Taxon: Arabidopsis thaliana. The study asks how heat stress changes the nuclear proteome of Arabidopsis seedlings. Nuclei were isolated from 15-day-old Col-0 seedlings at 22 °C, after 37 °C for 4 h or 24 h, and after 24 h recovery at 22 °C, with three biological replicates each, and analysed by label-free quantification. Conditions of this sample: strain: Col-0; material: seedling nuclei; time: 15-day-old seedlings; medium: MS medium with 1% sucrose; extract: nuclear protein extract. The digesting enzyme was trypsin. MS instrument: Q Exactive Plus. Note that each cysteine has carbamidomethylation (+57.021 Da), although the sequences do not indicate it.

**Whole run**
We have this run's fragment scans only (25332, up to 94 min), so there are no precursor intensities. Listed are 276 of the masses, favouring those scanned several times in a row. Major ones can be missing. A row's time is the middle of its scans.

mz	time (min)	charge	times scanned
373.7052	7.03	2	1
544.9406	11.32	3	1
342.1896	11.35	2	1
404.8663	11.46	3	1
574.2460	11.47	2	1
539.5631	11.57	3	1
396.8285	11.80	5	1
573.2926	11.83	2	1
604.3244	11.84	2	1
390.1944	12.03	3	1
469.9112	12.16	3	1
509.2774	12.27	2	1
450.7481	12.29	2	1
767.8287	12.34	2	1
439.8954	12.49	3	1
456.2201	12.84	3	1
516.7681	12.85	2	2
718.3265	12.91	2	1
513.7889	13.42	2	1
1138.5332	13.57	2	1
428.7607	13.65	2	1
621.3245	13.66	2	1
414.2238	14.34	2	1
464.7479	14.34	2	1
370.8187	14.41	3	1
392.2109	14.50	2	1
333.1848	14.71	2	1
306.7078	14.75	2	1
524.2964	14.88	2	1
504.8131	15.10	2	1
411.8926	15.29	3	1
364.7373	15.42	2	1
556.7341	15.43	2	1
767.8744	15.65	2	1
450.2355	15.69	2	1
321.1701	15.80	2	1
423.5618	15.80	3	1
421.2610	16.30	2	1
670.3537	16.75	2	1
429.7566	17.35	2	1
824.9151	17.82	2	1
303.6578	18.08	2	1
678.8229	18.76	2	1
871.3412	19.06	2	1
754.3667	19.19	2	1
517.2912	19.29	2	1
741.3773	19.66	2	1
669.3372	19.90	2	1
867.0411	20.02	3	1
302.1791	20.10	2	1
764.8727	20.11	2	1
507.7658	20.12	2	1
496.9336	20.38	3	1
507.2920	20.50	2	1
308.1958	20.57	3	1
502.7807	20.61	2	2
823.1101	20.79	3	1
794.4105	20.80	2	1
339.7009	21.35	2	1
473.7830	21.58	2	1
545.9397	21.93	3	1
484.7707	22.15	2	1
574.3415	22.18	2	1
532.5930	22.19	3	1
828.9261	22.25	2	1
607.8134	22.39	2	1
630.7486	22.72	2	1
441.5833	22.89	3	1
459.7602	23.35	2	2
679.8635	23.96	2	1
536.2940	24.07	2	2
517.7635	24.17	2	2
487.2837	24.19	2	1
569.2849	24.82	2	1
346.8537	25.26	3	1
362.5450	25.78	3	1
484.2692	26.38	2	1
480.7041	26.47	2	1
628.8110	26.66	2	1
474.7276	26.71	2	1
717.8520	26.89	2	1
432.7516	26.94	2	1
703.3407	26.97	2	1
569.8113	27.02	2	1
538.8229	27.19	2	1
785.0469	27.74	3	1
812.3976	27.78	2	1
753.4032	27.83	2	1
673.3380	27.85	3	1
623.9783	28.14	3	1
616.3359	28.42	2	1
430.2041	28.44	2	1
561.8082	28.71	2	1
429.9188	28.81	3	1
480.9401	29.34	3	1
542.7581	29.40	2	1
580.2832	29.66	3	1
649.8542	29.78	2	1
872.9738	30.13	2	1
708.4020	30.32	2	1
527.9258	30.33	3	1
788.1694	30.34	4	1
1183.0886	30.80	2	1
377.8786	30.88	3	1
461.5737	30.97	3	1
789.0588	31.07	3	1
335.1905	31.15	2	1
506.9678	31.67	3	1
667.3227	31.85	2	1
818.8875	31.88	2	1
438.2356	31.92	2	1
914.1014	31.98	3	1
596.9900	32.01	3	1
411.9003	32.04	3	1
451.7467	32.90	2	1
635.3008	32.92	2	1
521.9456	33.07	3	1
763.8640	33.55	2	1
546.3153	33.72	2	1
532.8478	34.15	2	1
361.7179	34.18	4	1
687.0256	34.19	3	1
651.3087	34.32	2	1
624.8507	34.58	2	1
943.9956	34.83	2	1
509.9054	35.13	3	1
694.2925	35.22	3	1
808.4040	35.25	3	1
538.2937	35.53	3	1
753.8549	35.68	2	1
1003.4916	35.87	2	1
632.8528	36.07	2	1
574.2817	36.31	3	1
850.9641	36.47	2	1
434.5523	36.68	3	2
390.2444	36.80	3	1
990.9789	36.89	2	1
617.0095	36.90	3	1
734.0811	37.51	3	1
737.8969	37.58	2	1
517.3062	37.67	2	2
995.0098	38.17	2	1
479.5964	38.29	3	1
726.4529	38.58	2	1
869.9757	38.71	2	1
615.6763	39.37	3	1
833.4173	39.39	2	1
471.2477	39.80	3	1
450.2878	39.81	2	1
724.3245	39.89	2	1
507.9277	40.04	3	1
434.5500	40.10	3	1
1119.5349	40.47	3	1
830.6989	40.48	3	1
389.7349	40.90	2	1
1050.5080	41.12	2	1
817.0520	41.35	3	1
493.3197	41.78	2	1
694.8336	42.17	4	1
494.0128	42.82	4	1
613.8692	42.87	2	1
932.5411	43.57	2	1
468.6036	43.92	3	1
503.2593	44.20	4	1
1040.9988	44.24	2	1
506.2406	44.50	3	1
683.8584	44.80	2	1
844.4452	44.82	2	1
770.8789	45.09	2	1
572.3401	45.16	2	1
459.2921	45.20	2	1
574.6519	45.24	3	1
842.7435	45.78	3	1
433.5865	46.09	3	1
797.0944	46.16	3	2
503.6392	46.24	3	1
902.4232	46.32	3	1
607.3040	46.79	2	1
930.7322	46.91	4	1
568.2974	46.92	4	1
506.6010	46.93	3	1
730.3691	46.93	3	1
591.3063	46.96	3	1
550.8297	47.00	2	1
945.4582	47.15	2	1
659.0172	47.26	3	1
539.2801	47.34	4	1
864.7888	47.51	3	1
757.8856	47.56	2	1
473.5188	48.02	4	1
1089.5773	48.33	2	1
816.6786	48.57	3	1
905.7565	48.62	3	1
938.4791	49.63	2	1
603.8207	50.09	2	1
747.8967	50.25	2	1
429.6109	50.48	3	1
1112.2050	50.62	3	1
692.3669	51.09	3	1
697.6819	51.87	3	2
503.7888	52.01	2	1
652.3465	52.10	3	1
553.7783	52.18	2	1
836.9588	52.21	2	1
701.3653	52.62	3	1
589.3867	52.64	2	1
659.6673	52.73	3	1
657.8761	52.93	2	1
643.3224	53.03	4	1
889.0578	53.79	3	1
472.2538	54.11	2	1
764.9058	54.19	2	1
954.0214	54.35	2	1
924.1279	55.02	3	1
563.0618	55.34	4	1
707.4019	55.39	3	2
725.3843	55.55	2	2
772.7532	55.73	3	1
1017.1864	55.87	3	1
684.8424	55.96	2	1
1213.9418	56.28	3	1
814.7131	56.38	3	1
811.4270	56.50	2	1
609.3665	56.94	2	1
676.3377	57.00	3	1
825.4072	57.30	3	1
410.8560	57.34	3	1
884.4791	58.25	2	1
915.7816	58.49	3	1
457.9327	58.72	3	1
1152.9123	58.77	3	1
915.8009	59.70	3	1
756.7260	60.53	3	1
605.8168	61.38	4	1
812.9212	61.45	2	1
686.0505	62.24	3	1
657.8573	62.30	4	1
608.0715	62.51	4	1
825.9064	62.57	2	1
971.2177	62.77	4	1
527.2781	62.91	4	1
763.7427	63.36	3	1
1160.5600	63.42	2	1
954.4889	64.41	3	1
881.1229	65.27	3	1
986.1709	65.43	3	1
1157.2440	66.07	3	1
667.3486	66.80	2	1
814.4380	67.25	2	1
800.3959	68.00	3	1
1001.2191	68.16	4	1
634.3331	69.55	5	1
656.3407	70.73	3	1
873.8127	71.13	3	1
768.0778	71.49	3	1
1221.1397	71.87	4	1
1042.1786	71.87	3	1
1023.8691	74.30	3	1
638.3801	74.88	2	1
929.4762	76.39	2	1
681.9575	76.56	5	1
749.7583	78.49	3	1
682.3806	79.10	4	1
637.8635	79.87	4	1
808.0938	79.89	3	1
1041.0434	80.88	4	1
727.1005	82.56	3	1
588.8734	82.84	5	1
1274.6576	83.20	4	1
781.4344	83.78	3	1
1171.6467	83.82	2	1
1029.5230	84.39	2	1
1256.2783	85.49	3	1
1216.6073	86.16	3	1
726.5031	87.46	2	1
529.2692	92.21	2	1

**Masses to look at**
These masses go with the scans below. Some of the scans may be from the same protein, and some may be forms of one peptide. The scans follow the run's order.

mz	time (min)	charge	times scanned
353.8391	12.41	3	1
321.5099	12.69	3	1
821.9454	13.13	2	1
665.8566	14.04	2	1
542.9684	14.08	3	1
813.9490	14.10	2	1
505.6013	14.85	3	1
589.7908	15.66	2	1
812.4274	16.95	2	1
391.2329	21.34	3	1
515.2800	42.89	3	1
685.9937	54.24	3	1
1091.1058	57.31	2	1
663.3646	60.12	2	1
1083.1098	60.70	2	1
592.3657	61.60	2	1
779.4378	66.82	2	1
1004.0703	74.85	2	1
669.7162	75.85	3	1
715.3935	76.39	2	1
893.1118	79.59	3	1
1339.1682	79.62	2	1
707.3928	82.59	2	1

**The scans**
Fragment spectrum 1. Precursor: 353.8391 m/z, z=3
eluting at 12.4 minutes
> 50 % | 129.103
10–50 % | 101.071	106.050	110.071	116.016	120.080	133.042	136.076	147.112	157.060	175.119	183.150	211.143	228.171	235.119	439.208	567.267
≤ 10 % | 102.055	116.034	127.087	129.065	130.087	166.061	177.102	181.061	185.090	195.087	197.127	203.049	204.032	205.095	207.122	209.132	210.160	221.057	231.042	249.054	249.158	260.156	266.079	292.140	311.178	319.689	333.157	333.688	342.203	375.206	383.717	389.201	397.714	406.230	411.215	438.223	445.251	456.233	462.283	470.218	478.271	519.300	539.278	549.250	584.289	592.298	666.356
Peak identities: 106.050 (y1), 266.079 (y2), 228.171 (b2), 462.283 (b4), 519.300 (b5), 260.156 (b5²⁺), 333.688 (b6²⁺), 397.714 (b7²⁺), 210.160 (b2-H2O), 211.143 (b2-NH3), 445.251 (b4-NH3), 389.201 (b7-NH3²⁺), 292.140 (int PHG), 333.157 (int GFQ), 439.208 (int PHGF), 567.267 (int PHGFQ), 101.071 (imm(Q)), 110.071 (imm(H)), 120.080 (imm(F)), 133.042 (imm(C(cam)))
Candidate sequences:
1. KVPHGFQCS [near certain]

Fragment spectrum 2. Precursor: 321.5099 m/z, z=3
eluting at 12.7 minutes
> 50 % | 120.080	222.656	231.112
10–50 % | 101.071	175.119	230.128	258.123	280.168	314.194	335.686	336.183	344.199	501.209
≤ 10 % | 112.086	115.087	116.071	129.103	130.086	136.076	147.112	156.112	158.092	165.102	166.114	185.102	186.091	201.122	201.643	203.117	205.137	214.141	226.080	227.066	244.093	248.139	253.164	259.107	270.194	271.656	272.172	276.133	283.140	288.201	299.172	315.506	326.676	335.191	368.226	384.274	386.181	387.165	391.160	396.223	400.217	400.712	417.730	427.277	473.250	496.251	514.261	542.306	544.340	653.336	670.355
Peak identities: 175.119 (y1), 166.114 (y2²⁺), 222.656 (y3²⁺), 280.168 (y4²⁺), 344.199 (y5²⁺), 417.730 (y6²⁺), 276.133 (b2), 158.092 (y1-NH3), 314.194 (y2-NH3), 427.277 (y3-NH3), 214.141 (y3-NH3²⁺), 542.306 (y4-NH3), 271.656 (y4-NH3²⁺), 670.355 (y5-NH3), 335.191 (y5-H2O²⁺), 335.686 (y5-NH3²⁺), 258.123 (b2-H2O), 259.107 (b2-NH3), 386.181 (b3-H2O), 387.165 (b3-NH3), 501.209 (b4-H2O), 101.071 (a1), 248.139 (a2), 315.506 (precursor-H2O³⁺), 244.093 (int QD), 270.194 (int LR), 391.160 (int FQD), 112.086 (imm(R-NH3)), 120.080 (imm(F))
Candidate sequences:
1. QFQDLRR [near certain]

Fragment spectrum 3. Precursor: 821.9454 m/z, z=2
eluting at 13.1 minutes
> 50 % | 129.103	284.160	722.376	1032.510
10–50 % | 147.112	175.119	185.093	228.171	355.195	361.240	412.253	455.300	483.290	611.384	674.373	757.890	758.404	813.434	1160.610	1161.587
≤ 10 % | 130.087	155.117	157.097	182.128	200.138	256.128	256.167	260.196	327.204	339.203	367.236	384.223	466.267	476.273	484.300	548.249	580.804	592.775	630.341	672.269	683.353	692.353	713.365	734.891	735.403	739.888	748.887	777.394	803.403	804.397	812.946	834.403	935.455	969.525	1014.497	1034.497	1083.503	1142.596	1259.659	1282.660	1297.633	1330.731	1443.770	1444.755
Peak identities: 147.112 (y1), 260.196 (y2), 361.240 (y3), 476.273 (y4), 674.373 (y6), 834.403 (y7), 935.455 (y8), 1032.510 (y9), 1160.610 (y10), 580.804 (y10²⁺), 1259.659 (y11), 630.341 (y11²⁺), 1443.770 (y13), 722.376 (y13²⁺), 757.890 (y14²⁺), 200.138 (b2), 384.223 (b4), 483.290 (b5), 611.384 (b6), 969.525 (b9), 1282.660 (b12), 692.353 (b13²⁺), 748.887 (b14²⁺), 129.103 (y1-H2O), 130.087 (y1-NH3), 1014.497 (y9-H2O), 1142.596 (y10-H2O), 713.365 (y13-H2O²⁺), 182.128 (b2-H2O), 466.267 (b5-NH3), 683.353 (b13-H2O²⁺), 739.888 (b14-H2O²⁺), 455.300 (a5), 812.946 (precursor-H2O²⁺), 813.434 (precursor-NH3²⁺), 157.097 (int AP(+15.99)-CO), 185.093 (int AP(+15.99)), 228.171 (int VK), 256.128 (int AP(+15.99)A), 284.160 (int P(+15.99)AV), 327.204 (int KPT), 355.195 (int AP(+15.99)AV), 412.253 (int P(+15.99)AVK), 672.269 (int PTCPTD)
Candidate sequences:
1. KAP(+15.99)AVKPTCPTDTLK [likely]

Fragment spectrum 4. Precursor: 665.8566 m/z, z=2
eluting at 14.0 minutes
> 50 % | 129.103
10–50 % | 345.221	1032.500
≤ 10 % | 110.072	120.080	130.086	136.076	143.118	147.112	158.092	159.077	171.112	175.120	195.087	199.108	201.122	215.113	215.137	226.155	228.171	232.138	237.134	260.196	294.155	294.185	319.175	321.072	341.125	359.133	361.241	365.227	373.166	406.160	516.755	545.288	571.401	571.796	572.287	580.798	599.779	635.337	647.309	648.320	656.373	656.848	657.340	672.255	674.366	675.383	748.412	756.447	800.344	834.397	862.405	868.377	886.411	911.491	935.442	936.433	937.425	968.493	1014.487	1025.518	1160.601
Peak identities: 147.112 (y1), 260.196 (y2), 361.241 (y3), 674.366 (y6), 834.397 (y7), 935.442 (y8), 1032.500 (y9), 516.755 (y9²⁺), 1160.601 (y10), 580.798 (y10²⁺), 171.112 (b2), 657.340 (b6), 129.103 (y1-H2O), 130.086 (y1-NH3), 1014.487 (y9-H2O), 571.796 (y10-H2O²⁺), 572.287 (y10-NH3²⁺), 143.118 (a2), 656.848 (precursor-H2O²⁺), 341.125 (int PTC-H2O), 359.133 (int PTC)
Candidate sequences:
1. AVKPTCPTDTLK [near certain]

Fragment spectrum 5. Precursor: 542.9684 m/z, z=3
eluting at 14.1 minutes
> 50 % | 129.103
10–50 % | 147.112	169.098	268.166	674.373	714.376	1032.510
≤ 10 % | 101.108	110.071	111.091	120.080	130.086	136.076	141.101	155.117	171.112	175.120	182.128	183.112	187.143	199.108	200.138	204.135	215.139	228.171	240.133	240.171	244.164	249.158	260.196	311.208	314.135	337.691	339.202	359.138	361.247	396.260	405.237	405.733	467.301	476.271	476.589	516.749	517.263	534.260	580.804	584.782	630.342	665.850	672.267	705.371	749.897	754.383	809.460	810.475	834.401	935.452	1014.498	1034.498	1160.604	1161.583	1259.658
Against scan 4, this peptide measures about 296.18 Da heavier. The peaks in common include scan 4's y3, y6, y7, y8, y9, y9²⁺, y10 and y10²⁺. Moved by the same mass: that scan's b2 to 467.301 (b5 here).
Peak identities: 147.112 (y1), 260.196 (y2), 361.247 (y3), 476.271 (y4), 674.373 (y6), 337.691 (y6²⁺), 834.401 (y7), 935.452 (y8), 1032.510 (y9), 516.749 (y9²⁺), 1160.604 (y10), 580.804 (y10²⁺), 1259.658 (y11), 630.342 (y11²⁺), 665.850 (y12²⁺), 714.376 (y13²⁺), 476.589 (y13³⁺), 749.897 (y14²⁺), 200.138 (b2), 467.301 (b5), 129.103 (y1-H2O), 130.086 (y1-NH3), 1014.498 (y9-H2O), 705.371 (y13-H2O²⁺), 182.128 (b2-H2O), 183.112 (b2-NH3), 101.108 (a1), 240.133 (int APA), 268.166 (int PAV), 314.135 (int PTD), 339.202 (int APAV), 359.138 (int PTC), 396.260 (int PAVK), 672.267 (int PTCPTD)
Candidate sequences:
1. KAPAVKPTCPTDTLK [near certain]

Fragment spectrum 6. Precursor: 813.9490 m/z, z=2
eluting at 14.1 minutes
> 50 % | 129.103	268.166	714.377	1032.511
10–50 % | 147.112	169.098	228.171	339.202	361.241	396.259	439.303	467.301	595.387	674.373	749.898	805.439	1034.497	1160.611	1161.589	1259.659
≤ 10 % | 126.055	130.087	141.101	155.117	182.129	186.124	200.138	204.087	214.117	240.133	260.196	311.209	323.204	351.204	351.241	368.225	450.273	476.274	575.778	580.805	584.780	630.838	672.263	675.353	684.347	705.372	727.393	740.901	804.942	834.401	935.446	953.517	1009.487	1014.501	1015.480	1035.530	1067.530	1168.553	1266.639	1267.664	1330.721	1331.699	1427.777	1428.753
The same neutral mass as scan 5, at another charge and at about the same time. Shared peaks include that scan's y7, y8, y9, y10, y10²⁺, y11, y13²⁺ and y14²⁺.
Peak identities: 147.112 (y1), 260.196 (y2), 361.241 (y3), 476.274 (y4), 674.373 (y6), 834.401 (y7), 935.446 (y8), 1032.511 (y9), 1160.611 (y10), 580.805 (y10²⁺), 1259.659 (y11), 1330.721 (y12), 1427.777 (y13), 714.377 (y13²⁺), 749.898 (y14²⁺), 200.138 (b2), 368.225 (b4), 467.301 (b5), 595.387 (b6), 953.517 (b9), 1266.639 (b12), 684.347 (b13²⁺), 740.901 (b14²⁺), 129.103 (y1-H2O), 130.087 (y1-NH3), 1014.501 (y9-H2O), 1015.480 (y9-NH3), 705.372 (y13-H2O²⁺), 182.129 (b2-H2O), 351.204 (b4-NH3), 450.273 (b5-NH3), 675.353 (b13-H2O²⁺), 439.303 (a5), 804.942 (precursor-H2O²⁺), 805.439 (precursor-NH3²⁺), 141.101 (int AP-CO), 169.098 (int AP), 228.171 (int VK), 240.133 (int APA), 268.166 (int PAV), 339.202 (int APAV), 396.259 (int PAVK), 672.263 (int PTCPTD)
Candidate sequences:
1. KAPAVKPTCPTDTLK [near certain]

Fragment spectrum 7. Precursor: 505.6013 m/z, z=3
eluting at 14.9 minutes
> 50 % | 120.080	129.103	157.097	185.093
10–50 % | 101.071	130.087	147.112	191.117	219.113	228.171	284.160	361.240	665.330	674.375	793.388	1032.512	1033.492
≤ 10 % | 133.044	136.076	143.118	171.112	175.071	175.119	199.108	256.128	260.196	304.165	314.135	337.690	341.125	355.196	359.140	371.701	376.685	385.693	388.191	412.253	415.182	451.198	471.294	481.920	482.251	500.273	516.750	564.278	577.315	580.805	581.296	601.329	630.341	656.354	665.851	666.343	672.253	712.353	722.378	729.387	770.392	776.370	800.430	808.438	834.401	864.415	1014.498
Compared with scan 5, the neutral mass is about 112.10 Da lighter. The peaks in common include that scan's y6, y6²⁺, y7, y9, y9²⁺, y10²⁺, y11²⁺ and y12²⁺. Shifted by that mass: that scan's b5 to 355.196 (b4 here).
Peak identities: 147.112 (y1), 260.196 (y2), 361.240 (y3), 577.315 (y5), 674.375 (y6), 337.690 (y6²⁺), 834.401 (y7), 1032.512 (y9), 516.750 (y9²⁺), 580.805 (y10²⁺), 630.341 (y11²⁺), 665.851 (y12²⁺), 722.378 (y13²⁺), 481.920 (y13³⁺), 185.093 (b2), 256.128 (b3), 355.196 (b4), 129.103 (y1-H2O), 130.087 (y1-NH3), 656.354 (y6-H2O), 1014.498 (y9-H2O), 157.097 (a2), 143.118 (int AV-CO), 171.112 (int AV), 199.108 (int PT), 228.171 (int VK), 284.160 (int P(+15.99)AV), 314.135 (int PTD), 341.125 (int PTC-H2O), 359.140 (int PTC), 412.253 (int P(+15.99)AVK), 415.182 (int PTDT), 133.044 (imm(C(cam))), 482.251 (y13³⁺ iso1)
Candidate sequences:
1. AP(+15.99)AVKPTCPTDTLK [very likely]

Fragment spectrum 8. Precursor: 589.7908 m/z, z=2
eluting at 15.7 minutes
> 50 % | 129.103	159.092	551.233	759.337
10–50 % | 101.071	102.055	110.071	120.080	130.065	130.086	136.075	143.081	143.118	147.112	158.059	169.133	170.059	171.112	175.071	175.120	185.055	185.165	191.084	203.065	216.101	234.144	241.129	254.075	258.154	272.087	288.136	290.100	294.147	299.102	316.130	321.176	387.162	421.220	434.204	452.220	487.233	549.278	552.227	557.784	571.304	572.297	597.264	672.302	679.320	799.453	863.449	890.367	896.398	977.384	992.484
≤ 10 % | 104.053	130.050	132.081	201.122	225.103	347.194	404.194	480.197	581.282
Peak identities: 147.112 (y1), 294.147 (y2), 551.233 (y4), 679.320 (y5), 863.449 (y7), 992.484 (y8), 316.130 (b2), 387.162 (b3), 129.103 (y1-H2O), 130.086 (y1-NH3), 487.233 (y4-CH4SO), 288.136 (a2), 557.784 (precursor-CH4SO²⁺), 581.282 (precursor-NH3²⁺), 102.055 (imm(E)), 104.053 (imm(M)), 159.092 (imm(W))
Candidate sequences:
1. WEALKPCM(+15.99)K [near certain]

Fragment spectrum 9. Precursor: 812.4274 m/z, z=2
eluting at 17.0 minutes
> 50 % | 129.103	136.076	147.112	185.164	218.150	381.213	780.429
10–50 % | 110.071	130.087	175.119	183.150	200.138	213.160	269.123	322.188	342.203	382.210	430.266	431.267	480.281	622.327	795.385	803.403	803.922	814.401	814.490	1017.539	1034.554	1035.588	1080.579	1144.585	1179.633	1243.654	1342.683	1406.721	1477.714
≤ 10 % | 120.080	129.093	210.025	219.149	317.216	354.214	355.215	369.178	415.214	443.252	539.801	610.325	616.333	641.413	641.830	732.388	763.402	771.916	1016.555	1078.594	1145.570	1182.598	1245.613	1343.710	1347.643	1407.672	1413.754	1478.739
Peak identities: 147.112 (y1), 218.150 (y2), 381.213 (y3), 480.281 (y4), 1034.554 (y9), 641.830 (y11²⁺), 213.160 (b2), 342.203 (b3), 443.252 (b4), 1144.585 (b10), 1243.654 (b11), 622.327 (b11²⁺), 1406.721 (b12), 1477.714 (b13), 129.103 (y1-H2O), 130.087 (y1-NH3), 200.138 (y2-H2O), 1016.555 (y9-H2O), 1017.539 (y9-NH3), 1179.633 (b11-CH4SO), 185.164 (a2), 780.429 (precursor-CH4SO²⁺), 803.403 (precursor-H2O²⁺), 803.922 (precursor-NH3²⁺), 136.076 (imm(Y))
Candidate sequences:
1. VLETM(+15.99)PTRAEVYAK [near certain]

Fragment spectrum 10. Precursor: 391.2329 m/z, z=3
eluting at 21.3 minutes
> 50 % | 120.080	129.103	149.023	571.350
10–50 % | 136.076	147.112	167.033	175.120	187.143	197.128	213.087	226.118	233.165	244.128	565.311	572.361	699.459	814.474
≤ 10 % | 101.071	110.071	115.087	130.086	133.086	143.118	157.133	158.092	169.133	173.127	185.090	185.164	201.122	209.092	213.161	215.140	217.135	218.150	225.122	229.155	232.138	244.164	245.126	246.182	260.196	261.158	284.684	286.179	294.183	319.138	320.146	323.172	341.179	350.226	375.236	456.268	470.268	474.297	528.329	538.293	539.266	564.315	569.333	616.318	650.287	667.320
Peak identities: -
Candidate sequences: no peptide assigned

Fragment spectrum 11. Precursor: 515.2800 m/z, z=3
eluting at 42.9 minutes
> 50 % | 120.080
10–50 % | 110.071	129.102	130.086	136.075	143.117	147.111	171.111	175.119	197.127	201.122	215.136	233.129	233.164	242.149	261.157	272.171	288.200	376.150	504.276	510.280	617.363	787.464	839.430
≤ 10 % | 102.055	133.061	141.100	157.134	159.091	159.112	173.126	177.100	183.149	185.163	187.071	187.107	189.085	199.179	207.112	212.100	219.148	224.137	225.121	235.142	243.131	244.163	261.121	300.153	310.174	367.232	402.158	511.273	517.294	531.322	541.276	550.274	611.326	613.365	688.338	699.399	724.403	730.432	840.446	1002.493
Peak identities: 175.119 (y1), 207.112 (y3²⁺), 510.280 (y4), 611.326 (y5), 724.403 (y6), 839.430 (y7), 1002.493 (y8), 550.274 (y9²⁺), 261.157 (b2), 541.276 (y9-H2O²⁺), 233.164 (a2), 300.153 (int TPT), 376.150 (int PYD), 110.071 (imm(H)), 120.080 (imm(F)), 136.075 (imm(Y))
Candidate sequences:
1. LFLAPYDLTPTHR [near certain]

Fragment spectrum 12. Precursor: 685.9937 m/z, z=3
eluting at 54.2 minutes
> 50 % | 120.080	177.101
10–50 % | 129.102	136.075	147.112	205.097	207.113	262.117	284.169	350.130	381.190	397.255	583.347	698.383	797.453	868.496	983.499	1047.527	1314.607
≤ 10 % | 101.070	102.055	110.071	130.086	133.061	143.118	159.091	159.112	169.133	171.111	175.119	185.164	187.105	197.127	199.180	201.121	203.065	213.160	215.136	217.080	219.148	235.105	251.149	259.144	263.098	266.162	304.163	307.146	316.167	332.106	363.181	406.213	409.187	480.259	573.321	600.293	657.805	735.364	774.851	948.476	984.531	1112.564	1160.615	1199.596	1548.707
Peak identities: 147.112 (y1), 284.169 (y2), 397.255 (y3), 583.347 (y5), 698.383 (y6), 797.453 (y7), 868.496 (y8), 983.499 (y9), 1112.564 (y10), 1199.596 (y11), 600.293 (y11²⁺), 1314.607 (y12), 657.805 (y12²⁺), 1548.707 (y14), 774.851 (y14²⁺), 205.097 (b2), 262.117 (b3), 409.187 (b4), 129.102 (y1-H2O), 130.086 (y1-NH3), 177.101 (a2), 381.190 (a4), 143.118 (int AV-CO), 159.112 (int VS-CO), 171.111 (int AV), 185.164 (int VL-CO), 187.105 (int VS), 203.065 (int DS), 207.113 (int SF-CO), 213.160 (int VL), 217.080 (int SE), 235.105 (int SF), 251.149 (int LH), 304.163 (int GFV), 332.106 (int DSE), 350.130 (int SFD), 102.055 (imm(E)), 110.071 (imm(H)), 120.080 (imm(F))
Candidate sequences:
1. GFGFVSFDSEDAVDSVLHK [near certain]

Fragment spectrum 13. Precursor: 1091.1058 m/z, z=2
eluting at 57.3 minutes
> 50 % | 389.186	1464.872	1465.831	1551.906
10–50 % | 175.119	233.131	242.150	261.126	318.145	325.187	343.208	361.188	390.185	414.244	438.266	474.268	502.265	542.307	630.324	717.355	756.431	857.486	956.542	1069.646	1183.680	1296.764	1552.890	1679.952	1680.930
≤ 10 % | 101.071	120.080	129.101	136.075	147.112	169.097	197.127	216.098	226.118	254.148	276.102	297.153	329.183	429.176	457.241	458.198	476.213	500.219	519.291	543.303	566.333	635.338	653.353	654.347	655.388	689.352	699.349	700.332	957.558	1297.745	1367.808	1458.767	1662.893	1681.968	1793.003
Peak identities: 175.119 (y1), 343.208 (y3), 414.244 (y4), 542.307 (y5), 655.388 (y6), 756.431 (y7), 857.486 (y8), 956.542 (y9), 1069.646 (y10), 1183.680 (y11), 1296.764 (y12), 1367.808 (y13), 1464.872 (y14), 1551.906 (y15), 1679.952 (y16), 1793.003 (y17), 261.126 (b2), 318.145 (b3), 389.186 (b4), 502.265 (b5), 630.324 (b6), 717.355 (b7), 1662.893 (y16-NH3), 197.127 (b2-CH4SO), 254.148 (b3-CH4SO), 325.187 (b4-CH4SO), 566.333 (b6-CH4SO), 699.349 (b7-H2O), 700.332 (b7-NH3), 233.131 (a2), 361.188 (a4), 169.097 (int PA), 216.098 (int QS), 242.150 (int LQ), 329.183 (int LQS), 101.071 (imm(Q))
Candidate sequences:
1. M(+15.99)LGALQSPAINLVTTLQAPAR [near certain]

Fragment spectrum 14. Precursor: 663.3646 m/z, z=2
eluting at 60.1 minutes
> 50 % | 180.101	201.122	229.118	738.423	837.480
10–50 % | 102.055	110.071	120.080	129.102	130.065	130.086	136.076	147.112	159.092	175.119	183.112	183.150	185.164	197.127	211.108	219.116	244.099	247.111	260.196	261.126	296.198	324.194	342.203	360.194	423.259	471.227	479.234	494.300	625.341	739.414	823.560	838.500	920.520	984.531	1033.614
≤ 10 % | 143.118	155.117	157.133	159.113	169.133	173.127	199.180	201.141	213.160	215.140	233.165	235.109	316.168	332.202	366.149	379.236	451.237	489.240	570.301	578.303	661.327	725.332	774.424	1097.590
Peak identities: 147.112 (y1), 260.196 (y2), 423.259 (y3), 494.300 (y4), 625.341 (y5), 738.423 (y6), 837.480 (y7), 984.531 (y8), 1097.590 (y9), 229.118 (b2), 342.203 (b3), 489.240 (b4), 129.102 (y1-H2O), 130.086 (y1-NH3), 1033.614 (y9-CH4SO), 211.108 (b2-H2O), 324.194 (b3-H2O), 471.227 (b4-H2O), 570.301 (b5-H2O), 102.055 (a1), 201.122 (a2), 185.164 (int VI-CO), 213.160 (int VI), 219.116 (int M(+15.99)V-CO), 235.109 (int AY), 247.111 (int M(+15.99)V), 261.126 (int IM(+15.99)), 316.168 (int LMA), 360.194 (int VIM(+15.99)), 366.149 (int MAY), 479.234 (int LMAY), 136.076 (imm(Y))
Candidate sequences:
1. EVIM(+15.99)VLMAYIK [near certain]

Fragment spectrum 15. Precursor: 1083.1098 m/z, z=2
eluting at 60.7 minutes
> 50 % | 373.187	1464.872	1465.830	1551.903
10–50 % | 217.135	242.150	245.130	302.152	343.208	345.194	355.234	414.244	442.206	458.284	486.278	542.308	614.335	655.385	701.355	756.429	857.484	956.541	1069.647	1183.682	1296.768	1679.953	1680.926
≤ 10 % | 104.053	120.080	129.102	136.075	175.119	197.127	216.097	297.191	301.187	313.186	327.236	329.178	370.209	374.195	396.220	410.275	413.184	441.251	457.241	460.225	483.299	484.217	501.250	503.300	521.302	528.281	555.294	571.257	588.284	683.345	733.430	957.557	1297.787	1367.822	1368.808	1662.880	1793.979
Against scan 13, this peptide measures about 15.99 Da lighter. The peaks in common include scan 13's y9, y10, y11, y12, y13, y14, y15 and y16. Moved by the same mass: that scan's b2 to 245.130, b3 to 302.152, b4 to 373.187, b5 to 486.278, b6 to 614.335.
Peak identities: 175.119 (y1), 343.208 (y3), 414.244 (y4), 542.308 (y5), 655.385 (y6), 756.429 (y7), 857.484 (y8), 956.541 (y9), 1069.647 (y10), 1183.682 (y11), 1296.768 (y12), 1367.822 (y13), 1464.872 (y14), 1551.903 (y15), 1679.953 (y16), 245.130 (b2), 302.152 (b3), 373.187 (b4), 486.278 (b5), 614.335 (b6), 701.355 (b7), 683.345 (b7-H2O), 217.135 (a2), 345.194 (a4), 216.097 (int QS), 242.150 (int LQ), 313.186 (int ALQ), 355.234 (int LGAL), 370.209 (int GALQ), 104.053 (imm(M))
Candidate sequences:
1. MLGALQSPAINLVTTLQAPAR [near certain]

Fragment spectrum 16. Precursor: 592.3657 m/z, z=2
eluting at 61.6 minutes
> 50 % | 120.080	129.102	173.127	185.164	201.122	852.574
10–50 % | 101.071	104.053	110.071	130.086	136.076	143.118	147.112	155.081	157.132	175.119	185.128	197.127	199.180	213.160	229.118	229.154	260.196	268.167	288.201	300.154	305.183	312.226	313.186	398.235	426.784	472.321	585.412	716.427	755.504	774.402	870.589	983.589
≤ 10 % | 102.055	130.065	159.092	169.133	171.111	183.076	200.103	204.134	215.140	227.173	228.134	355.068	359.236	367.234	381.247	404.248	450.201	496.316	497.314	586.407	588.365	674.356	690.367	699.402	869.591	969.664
Peak identities: 175.119 (y1), 288.201 (y2), 359.236 (y3), 472.321 (y4), 585.412 (y5), 755.504 (y7), 852.574 (y8), 426.784 (y8²⁺), 983.589 (y9), 201.122 (b2), 173.127 (a2), 381.247 (int PGLL), 104.053 (imm(M))
Candidate sequences:
1. SLMPGLLLAIR [near certain]

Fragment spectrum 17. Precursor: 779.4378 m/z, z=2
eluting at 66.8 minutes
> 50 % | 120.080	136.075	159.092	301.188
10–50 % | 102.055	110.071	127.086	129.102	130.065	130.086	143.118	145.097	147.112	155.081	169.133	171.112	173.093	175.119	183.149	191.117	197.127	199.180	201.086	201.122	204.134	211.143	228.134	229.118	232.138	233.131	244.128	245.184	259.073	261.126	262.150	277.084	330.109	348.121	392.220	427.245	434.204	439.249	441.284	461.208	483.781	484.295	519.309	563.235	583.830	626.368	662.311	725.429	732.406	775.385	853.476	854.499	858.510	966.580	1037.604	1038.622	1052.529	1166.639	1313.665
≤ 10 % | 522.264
Peak identities: 245.184 (y2), 392.220 (y3), 441.284 (b5), 626.368 (b7), 725.429 (b8), 853.476 (b9), 427.245 (b9²⁺), 966.580 (b10), 483.781 (b10²⁺), 1037.604 (b11), 519.309 (b11²⁺), 1166.639 (b12), 583.830 (b12²⁺), 1313.665 (b13), 330.109 (int AEM(+15.99)-H2O), 348.121 (int AEM(+15.99)), 102.055 (imm(E))
Candidate sequences:
1. KGAALNAVQIAEM(+15.99)LL [near certain]

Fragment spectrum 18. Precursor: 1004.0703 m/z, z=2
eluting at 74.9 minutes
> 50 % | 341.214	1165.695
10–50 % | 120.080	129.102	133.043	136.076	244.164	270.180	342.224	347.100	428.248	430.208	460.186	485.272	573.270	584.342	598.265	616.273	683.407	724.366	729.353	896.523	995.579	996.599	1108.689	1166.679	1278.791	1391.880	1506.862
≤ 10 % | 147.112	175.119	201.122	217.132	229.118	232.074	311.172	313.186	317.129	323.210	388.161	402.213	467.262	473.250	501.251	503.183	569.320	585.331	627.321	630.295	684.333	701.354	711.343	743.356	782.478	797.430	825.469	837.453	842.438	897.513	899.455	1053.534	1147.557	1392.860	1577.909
Peak identities: 147.112 (y1), 244.164 (y2), 341.214 (y3), 428.248 (y4), 485.272 (y5), 584.342 (y6), 683.407 (y7), 782.478 (y8), 896.523 (y9), 995.579 (y10), 1108.689 (y11), 1165.695 (y12), 1278.791 (y13), 1391.880 (y14), 1506.862 (y15), 1577.909 (y16), 270.180 (b3), 430.208 (b4), 501.251 (b5), 616.273 (b6), 729.353 (b7), 842.438 (b8), 899.455 (b9), 129.102 (y1-H2O), 467.262 (y5-H2O), 598.265 (b6-H2O), 711.343 (b7-H2O), 402.213 (a4), 473.250 (a5), 201.122 (int DL-CO), 229.118 (int DL), 232.074 (int CA), 313.186 (int VNV), 347.100 (int CAD), 388.161 (int GVCA), 460.186 (int CADL), 133.043 (imm(C(cam)))
Candidate sequences:
1. LGVCADLLGLVNVVVGSPPK [near certain]

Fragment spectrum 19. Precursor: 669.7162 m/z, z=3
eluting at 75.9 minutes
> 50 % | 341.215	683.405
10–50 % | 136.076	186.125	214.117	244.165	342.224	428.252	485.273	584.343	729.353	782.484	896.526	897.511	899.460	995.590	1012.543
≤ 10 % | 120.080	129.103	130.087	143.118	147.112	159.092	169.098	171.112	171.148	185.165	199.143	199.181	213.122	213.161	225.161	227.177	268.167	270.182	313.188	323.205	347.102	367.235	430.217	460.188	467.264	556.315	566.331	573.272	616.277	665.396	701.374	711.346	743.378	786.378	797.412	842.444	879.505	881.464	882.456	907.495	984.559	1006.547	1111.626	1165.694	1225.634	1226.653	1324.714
Same neutral mass as scan 18, at another charge. The peaks in common include that scan's y4, y5, y6, y7, y8, y9, y10 and y12.
Peak identities: 147.112 (y1), 244.165 (y2), 341.215 (y3), 428.252 (y4), 485.273 (y5), 584.343 (y6), 683.405 (y7), 782.484 (y8), 896.526 (y9), 995.590 (y10), 1165.694 (y12), 171.112 (b2), 270.182 (b3), 430.217 (b4), 616.277 (b6), 729.353 (b7), 842.444 (b8), 899.460 (b9), 1012.543 (b10), 1111.626 (b11), 1324.714 (b13), 129.103 (y1-H2O), 130.087 (y1-NH3), 323.205 (y3-H2O), 467.264 (y5-H2O), 566.331 (y6-H2O), 665.396 (y7-H2O), 879.505 (y9-NH3), 711.346 (b7-H2O), 881.464 (b9-H2O), 143.118 (a2), 984.559 (a10), 171.148 (int VV-CO), 185.165 (int LV-CO), 186.125 (int VN-CO), 199.143 (int VV), 199.181 (int LL-CO), 213.161 (int LV), 214.117 (int VN), 227.177 (int LL), 313.188 (int VNV), 347.102 (int CAD), 460.188 (int CADL)
Candidate sequences:
1. LGVCADLLGLVNVVVGSPPK [near certain]

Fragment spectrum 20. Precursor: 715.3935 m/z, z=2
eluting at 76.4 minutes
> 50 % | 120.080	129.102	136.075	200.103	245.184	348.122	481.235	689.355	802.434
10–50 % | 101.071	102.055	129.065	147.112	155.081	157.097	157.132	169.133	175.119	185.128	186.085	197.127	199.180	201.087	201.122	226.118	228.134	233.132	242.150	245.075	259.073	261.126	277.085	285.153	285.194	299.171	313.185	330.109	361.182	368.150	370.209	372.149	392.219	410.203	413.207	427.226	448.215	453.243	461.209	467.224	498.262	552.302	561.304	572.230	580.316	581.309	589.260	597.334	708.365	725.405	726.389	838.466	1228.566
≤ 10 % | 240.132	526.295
Relative to scan 17, this peptide measures about 128.09 Da lighter. Shared peaks include scan 17's y2 and y3. Moved by the same mass: that scan's b8 to 597.334 (b7 here).
Peak identities: 245.184 (y2), 392.219 (y3), 129.065 (b2), 200.103 (b3), 313.185 (b4), 427.226 (b5), 498.262 (b6), 597.334 (b7), 725.405 (b8), 838.466 (b9), 410.203 (b5-NH3), 481.235 (b6-NH3), 580.316 (b7-NH3), 708.365 (b8-NH3), 101.071 (a2), 285.153 (int NAV), 299.171 (int ALN), 330.109 (int AEM(+15.99)-H2O), 348.122 (int AEM(+15.99)), 370.209 (int AALN), 102.055 (imm(E))
Candidate sequences:
1. GAALNAVQIAEM(+15.99)LL [near certain]

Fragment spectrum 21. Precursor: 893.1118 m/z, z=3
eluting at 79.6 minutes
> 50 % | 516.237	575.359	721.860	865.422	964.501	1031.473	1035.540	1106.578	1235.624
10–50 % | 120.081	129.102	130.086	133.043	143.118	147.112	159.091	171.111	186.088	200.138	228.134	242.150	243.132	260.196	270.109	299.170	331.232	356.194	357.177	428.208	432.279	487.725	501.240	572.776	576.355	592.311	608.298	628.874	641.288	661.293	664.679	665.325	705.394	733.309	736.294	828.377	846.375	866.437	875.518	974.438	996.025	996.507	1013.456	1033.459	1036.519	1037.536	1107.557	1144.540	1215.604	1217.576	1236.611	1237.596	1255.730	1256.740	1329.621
Peak identities: 147.112 (y1), 260.196 (y2), 331.232 (y3), 432.279 (y4), 592.311 (y5), 705.394 (y6), 865.422 (y7), 964.501 (y8), 1035.540 (y9), 1106.578 (y10), 1235.624 (y11), 733.309 (b6), 846.375 (b7), 974.438 (b8), 1031.473 (b9), 1144.540 (b10), 1215.604 (b11), 1329.621 (b12), 129.102 (y1-H2O), 130.086 (y1-NH3), 828.377 (b7-H2O), 1013.456 (b9-H2O), 171.111 (a2), 186.088 (int QG), 200.138 (int NL-CO), 228.134 (int NL), 242.150 (int LQ), 243.132 (int LE), 299.170 (int LQG), 356.194 (int GLAN), 357.177 (int NLE), 133.043 (imm(C(cam)))
Candidate sequences:
1. TPCCTLLQGLANLEAAVCLCTALK [near certain]

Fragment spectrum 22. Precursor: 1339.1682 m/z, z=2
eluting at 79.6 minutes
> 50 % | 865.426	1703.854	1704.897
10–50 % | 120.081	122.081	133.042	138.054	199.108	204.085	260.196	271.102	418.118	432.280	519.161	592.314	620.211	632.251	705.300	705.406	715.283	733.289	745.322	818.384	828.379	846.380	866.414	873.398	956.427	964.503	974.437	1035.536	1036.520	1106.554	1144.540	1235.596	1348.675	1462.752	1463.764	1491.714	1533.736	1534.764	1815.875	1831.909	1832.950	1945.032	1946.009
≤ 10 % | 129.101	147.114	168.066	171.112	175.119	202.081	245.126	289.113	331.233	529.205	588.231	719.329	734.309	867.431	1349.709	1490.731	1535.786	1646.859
The same neutral mass as scan 21, in a different charge state and at about the same time. Shared peaks include scan 21's y4, y5, y6, y7, y8, y9, y10 and y11.
Peak identities: 147.114 (y1), 260.196 (y2), 331.233 (y3), 432.280 (y4), 592.314 (y5), 705.406 (y6), 865.426 (y7), 964.503 (y8), 1035.536 (y9), 1106.554 (y10), 1235.596 (y11), 1348.675 (y12), 1462.752 (y13), 1646.859 (y15), 1703.854 (y16), 1831.909 (y17), 1945.032 (y18), 199.108 (b2), 519.161 (b4), 620.211 (b5), 733.289 (b6), 846.380 (b7), 974.437 (b8), 1144.540 (b10), 129.101 (y1-H2O), 715.283 (b6-H2O), 828.379 (b7-H2O), 956.427 (b8-H2O), 171.112 (a2), 705.300 (a6), 818.384 (a7), 418.118 (int PCC), 632.251 (int PCCTL), 133.042 (imm(C(cam))), 1463.764 (y13 iso1)
Candidate sequences:
1. TPCCTLLQGLANLEAAVCLCTALK [near certain]

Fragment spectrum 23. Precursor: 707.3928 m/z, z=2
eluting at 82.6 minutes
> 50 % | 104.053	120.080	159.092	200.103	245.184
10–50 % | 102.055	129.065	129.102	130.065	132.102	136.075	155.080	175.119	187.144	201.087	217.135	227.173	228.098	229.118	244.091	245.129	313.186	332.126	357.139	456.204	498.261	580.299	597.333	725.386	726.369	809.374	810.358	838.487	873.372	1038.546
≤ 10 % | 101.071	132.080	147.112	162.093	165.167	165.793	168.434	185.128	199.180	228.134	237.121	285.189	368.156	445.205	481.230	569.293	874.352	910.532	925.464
Against scan 20, the neutral mass is about 16.00 Da lighter. Shared peaks include scan 20's b2, b3, b4, b6, b7 and y2.
Peak identities: 132.102 (y1), 245.184 (y2), 129.065 (b2), 200.103 (b3), 313.186 (b4), 498.261 (b6), 597.333 (b7), 725.386 (b8), 838.487 (b9), 1038.546 (b11), 227.173 (y2-H2O), 481.230 (b6-NH3), 580.299 (b7-NH3), 101.071 (a2), 285.189 (a4), 332.126 (int AEM), 102.055 (imm(E)), 104.053 (imm(M))
Candidate sequences:
1. GAALNAVQIAEMLL [near certain]

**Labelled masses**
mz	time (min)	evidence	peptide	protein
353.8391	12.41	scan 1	KVPHGFQCS	At2g45180 (Q42044)
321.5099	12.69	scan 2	QFQDLRR	RPL10
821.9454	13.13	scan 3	KAP(+15.99)AVKPTCPTDTLK (uncertain)	At2g45180 (Q42044), if the peptide is right
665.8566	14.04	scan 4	AVKPTCPTDTLK	At2g45180 (Q42044)
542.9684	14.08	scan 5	KAPAVKPTCPTDTLK	At2g45180 (Q42044)
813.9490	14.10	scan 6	KAPAVKPTCPTDTLK	At2g45180 (Q42044)
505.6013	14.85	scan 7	AP(+15.99)AVKPTCPTDTLK	At2g45180 (Q42044)
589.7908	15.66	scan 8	WEALKPCM(+15.99)K	RPL10
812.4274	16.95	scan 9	VLETM(+15.99)PTRAEVYAK	RPL10
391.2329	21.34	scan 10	unassigned	-
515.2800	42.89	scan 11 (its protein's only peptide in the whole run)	LFLAPYDLTPTHR	VPS26B (rests on one peptide)
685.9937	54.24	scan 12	GFGFVSFDSEDAVDSVLHK	RNP1
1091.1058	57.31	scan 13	M(+15.99)LGALQSPAINLVTTLQAPAR	RPL10
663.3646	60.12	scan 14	EVIM(+15.99)VLMAYIK	RPL10
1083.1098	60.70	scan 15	MLGALQSPAINLVTTLQAPAR	RPL10
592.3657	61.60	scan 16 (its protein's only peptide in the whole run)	SLMPGLLLAIR	DAPB3 (rests on one peptide)
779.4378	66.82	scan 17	KGAALNAVQIAEM(+15.99)LL	aspartate-semialdehyde dehydrogenase (Q9LQU9)
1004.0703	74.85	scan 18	LGVCADLLGLVNVVVGSPPK	At2g45180 (Q42044)
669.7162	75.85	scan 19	LGVCADLLGLVNVVVGSPPK	At2g45180 (Q42044)
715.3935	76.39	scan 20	GAALNAVQIAEM(+15.99)LL	aspartate-semialdehyde dehydrogenase (Q9LQU9)
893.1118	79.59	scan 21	TPCCTLLQGLANLEAAVCLCTALK	At2g45180 (Q42044)
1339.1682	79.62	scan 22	TPCCTLLQGLANLEAAVCLCTALK	At2g45180 (Q42044)
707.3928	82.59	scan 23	GAALNAVQIAEMLL	aspartate-semialdehyde dehydrogenase (Q9LQU9)

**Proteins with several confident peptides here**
- Scans 1, 4, 5, 6, 7, 18, 19, 21 and 22: 6 peptides of At2g45180 (At2g45180, Q42044). These scans cover residues 44-102 and 126-134 of its 134 residues. Scan 3 may belong here too.
- Scans 2, 8, 9, 13, 14 and 15: 5 peptides of Large ribosomal subunit protein uL10c (RPL10, Q9FY50). These scans cover residues 77-83, 108-116 and 167-212 of its 220 residues.
- Scans 17, 20 and 23: 2 peptides of aspartate-semialdehyde dehydrogenase (Q9LQU9). These scans cover residues 716-730 of its 730 residues.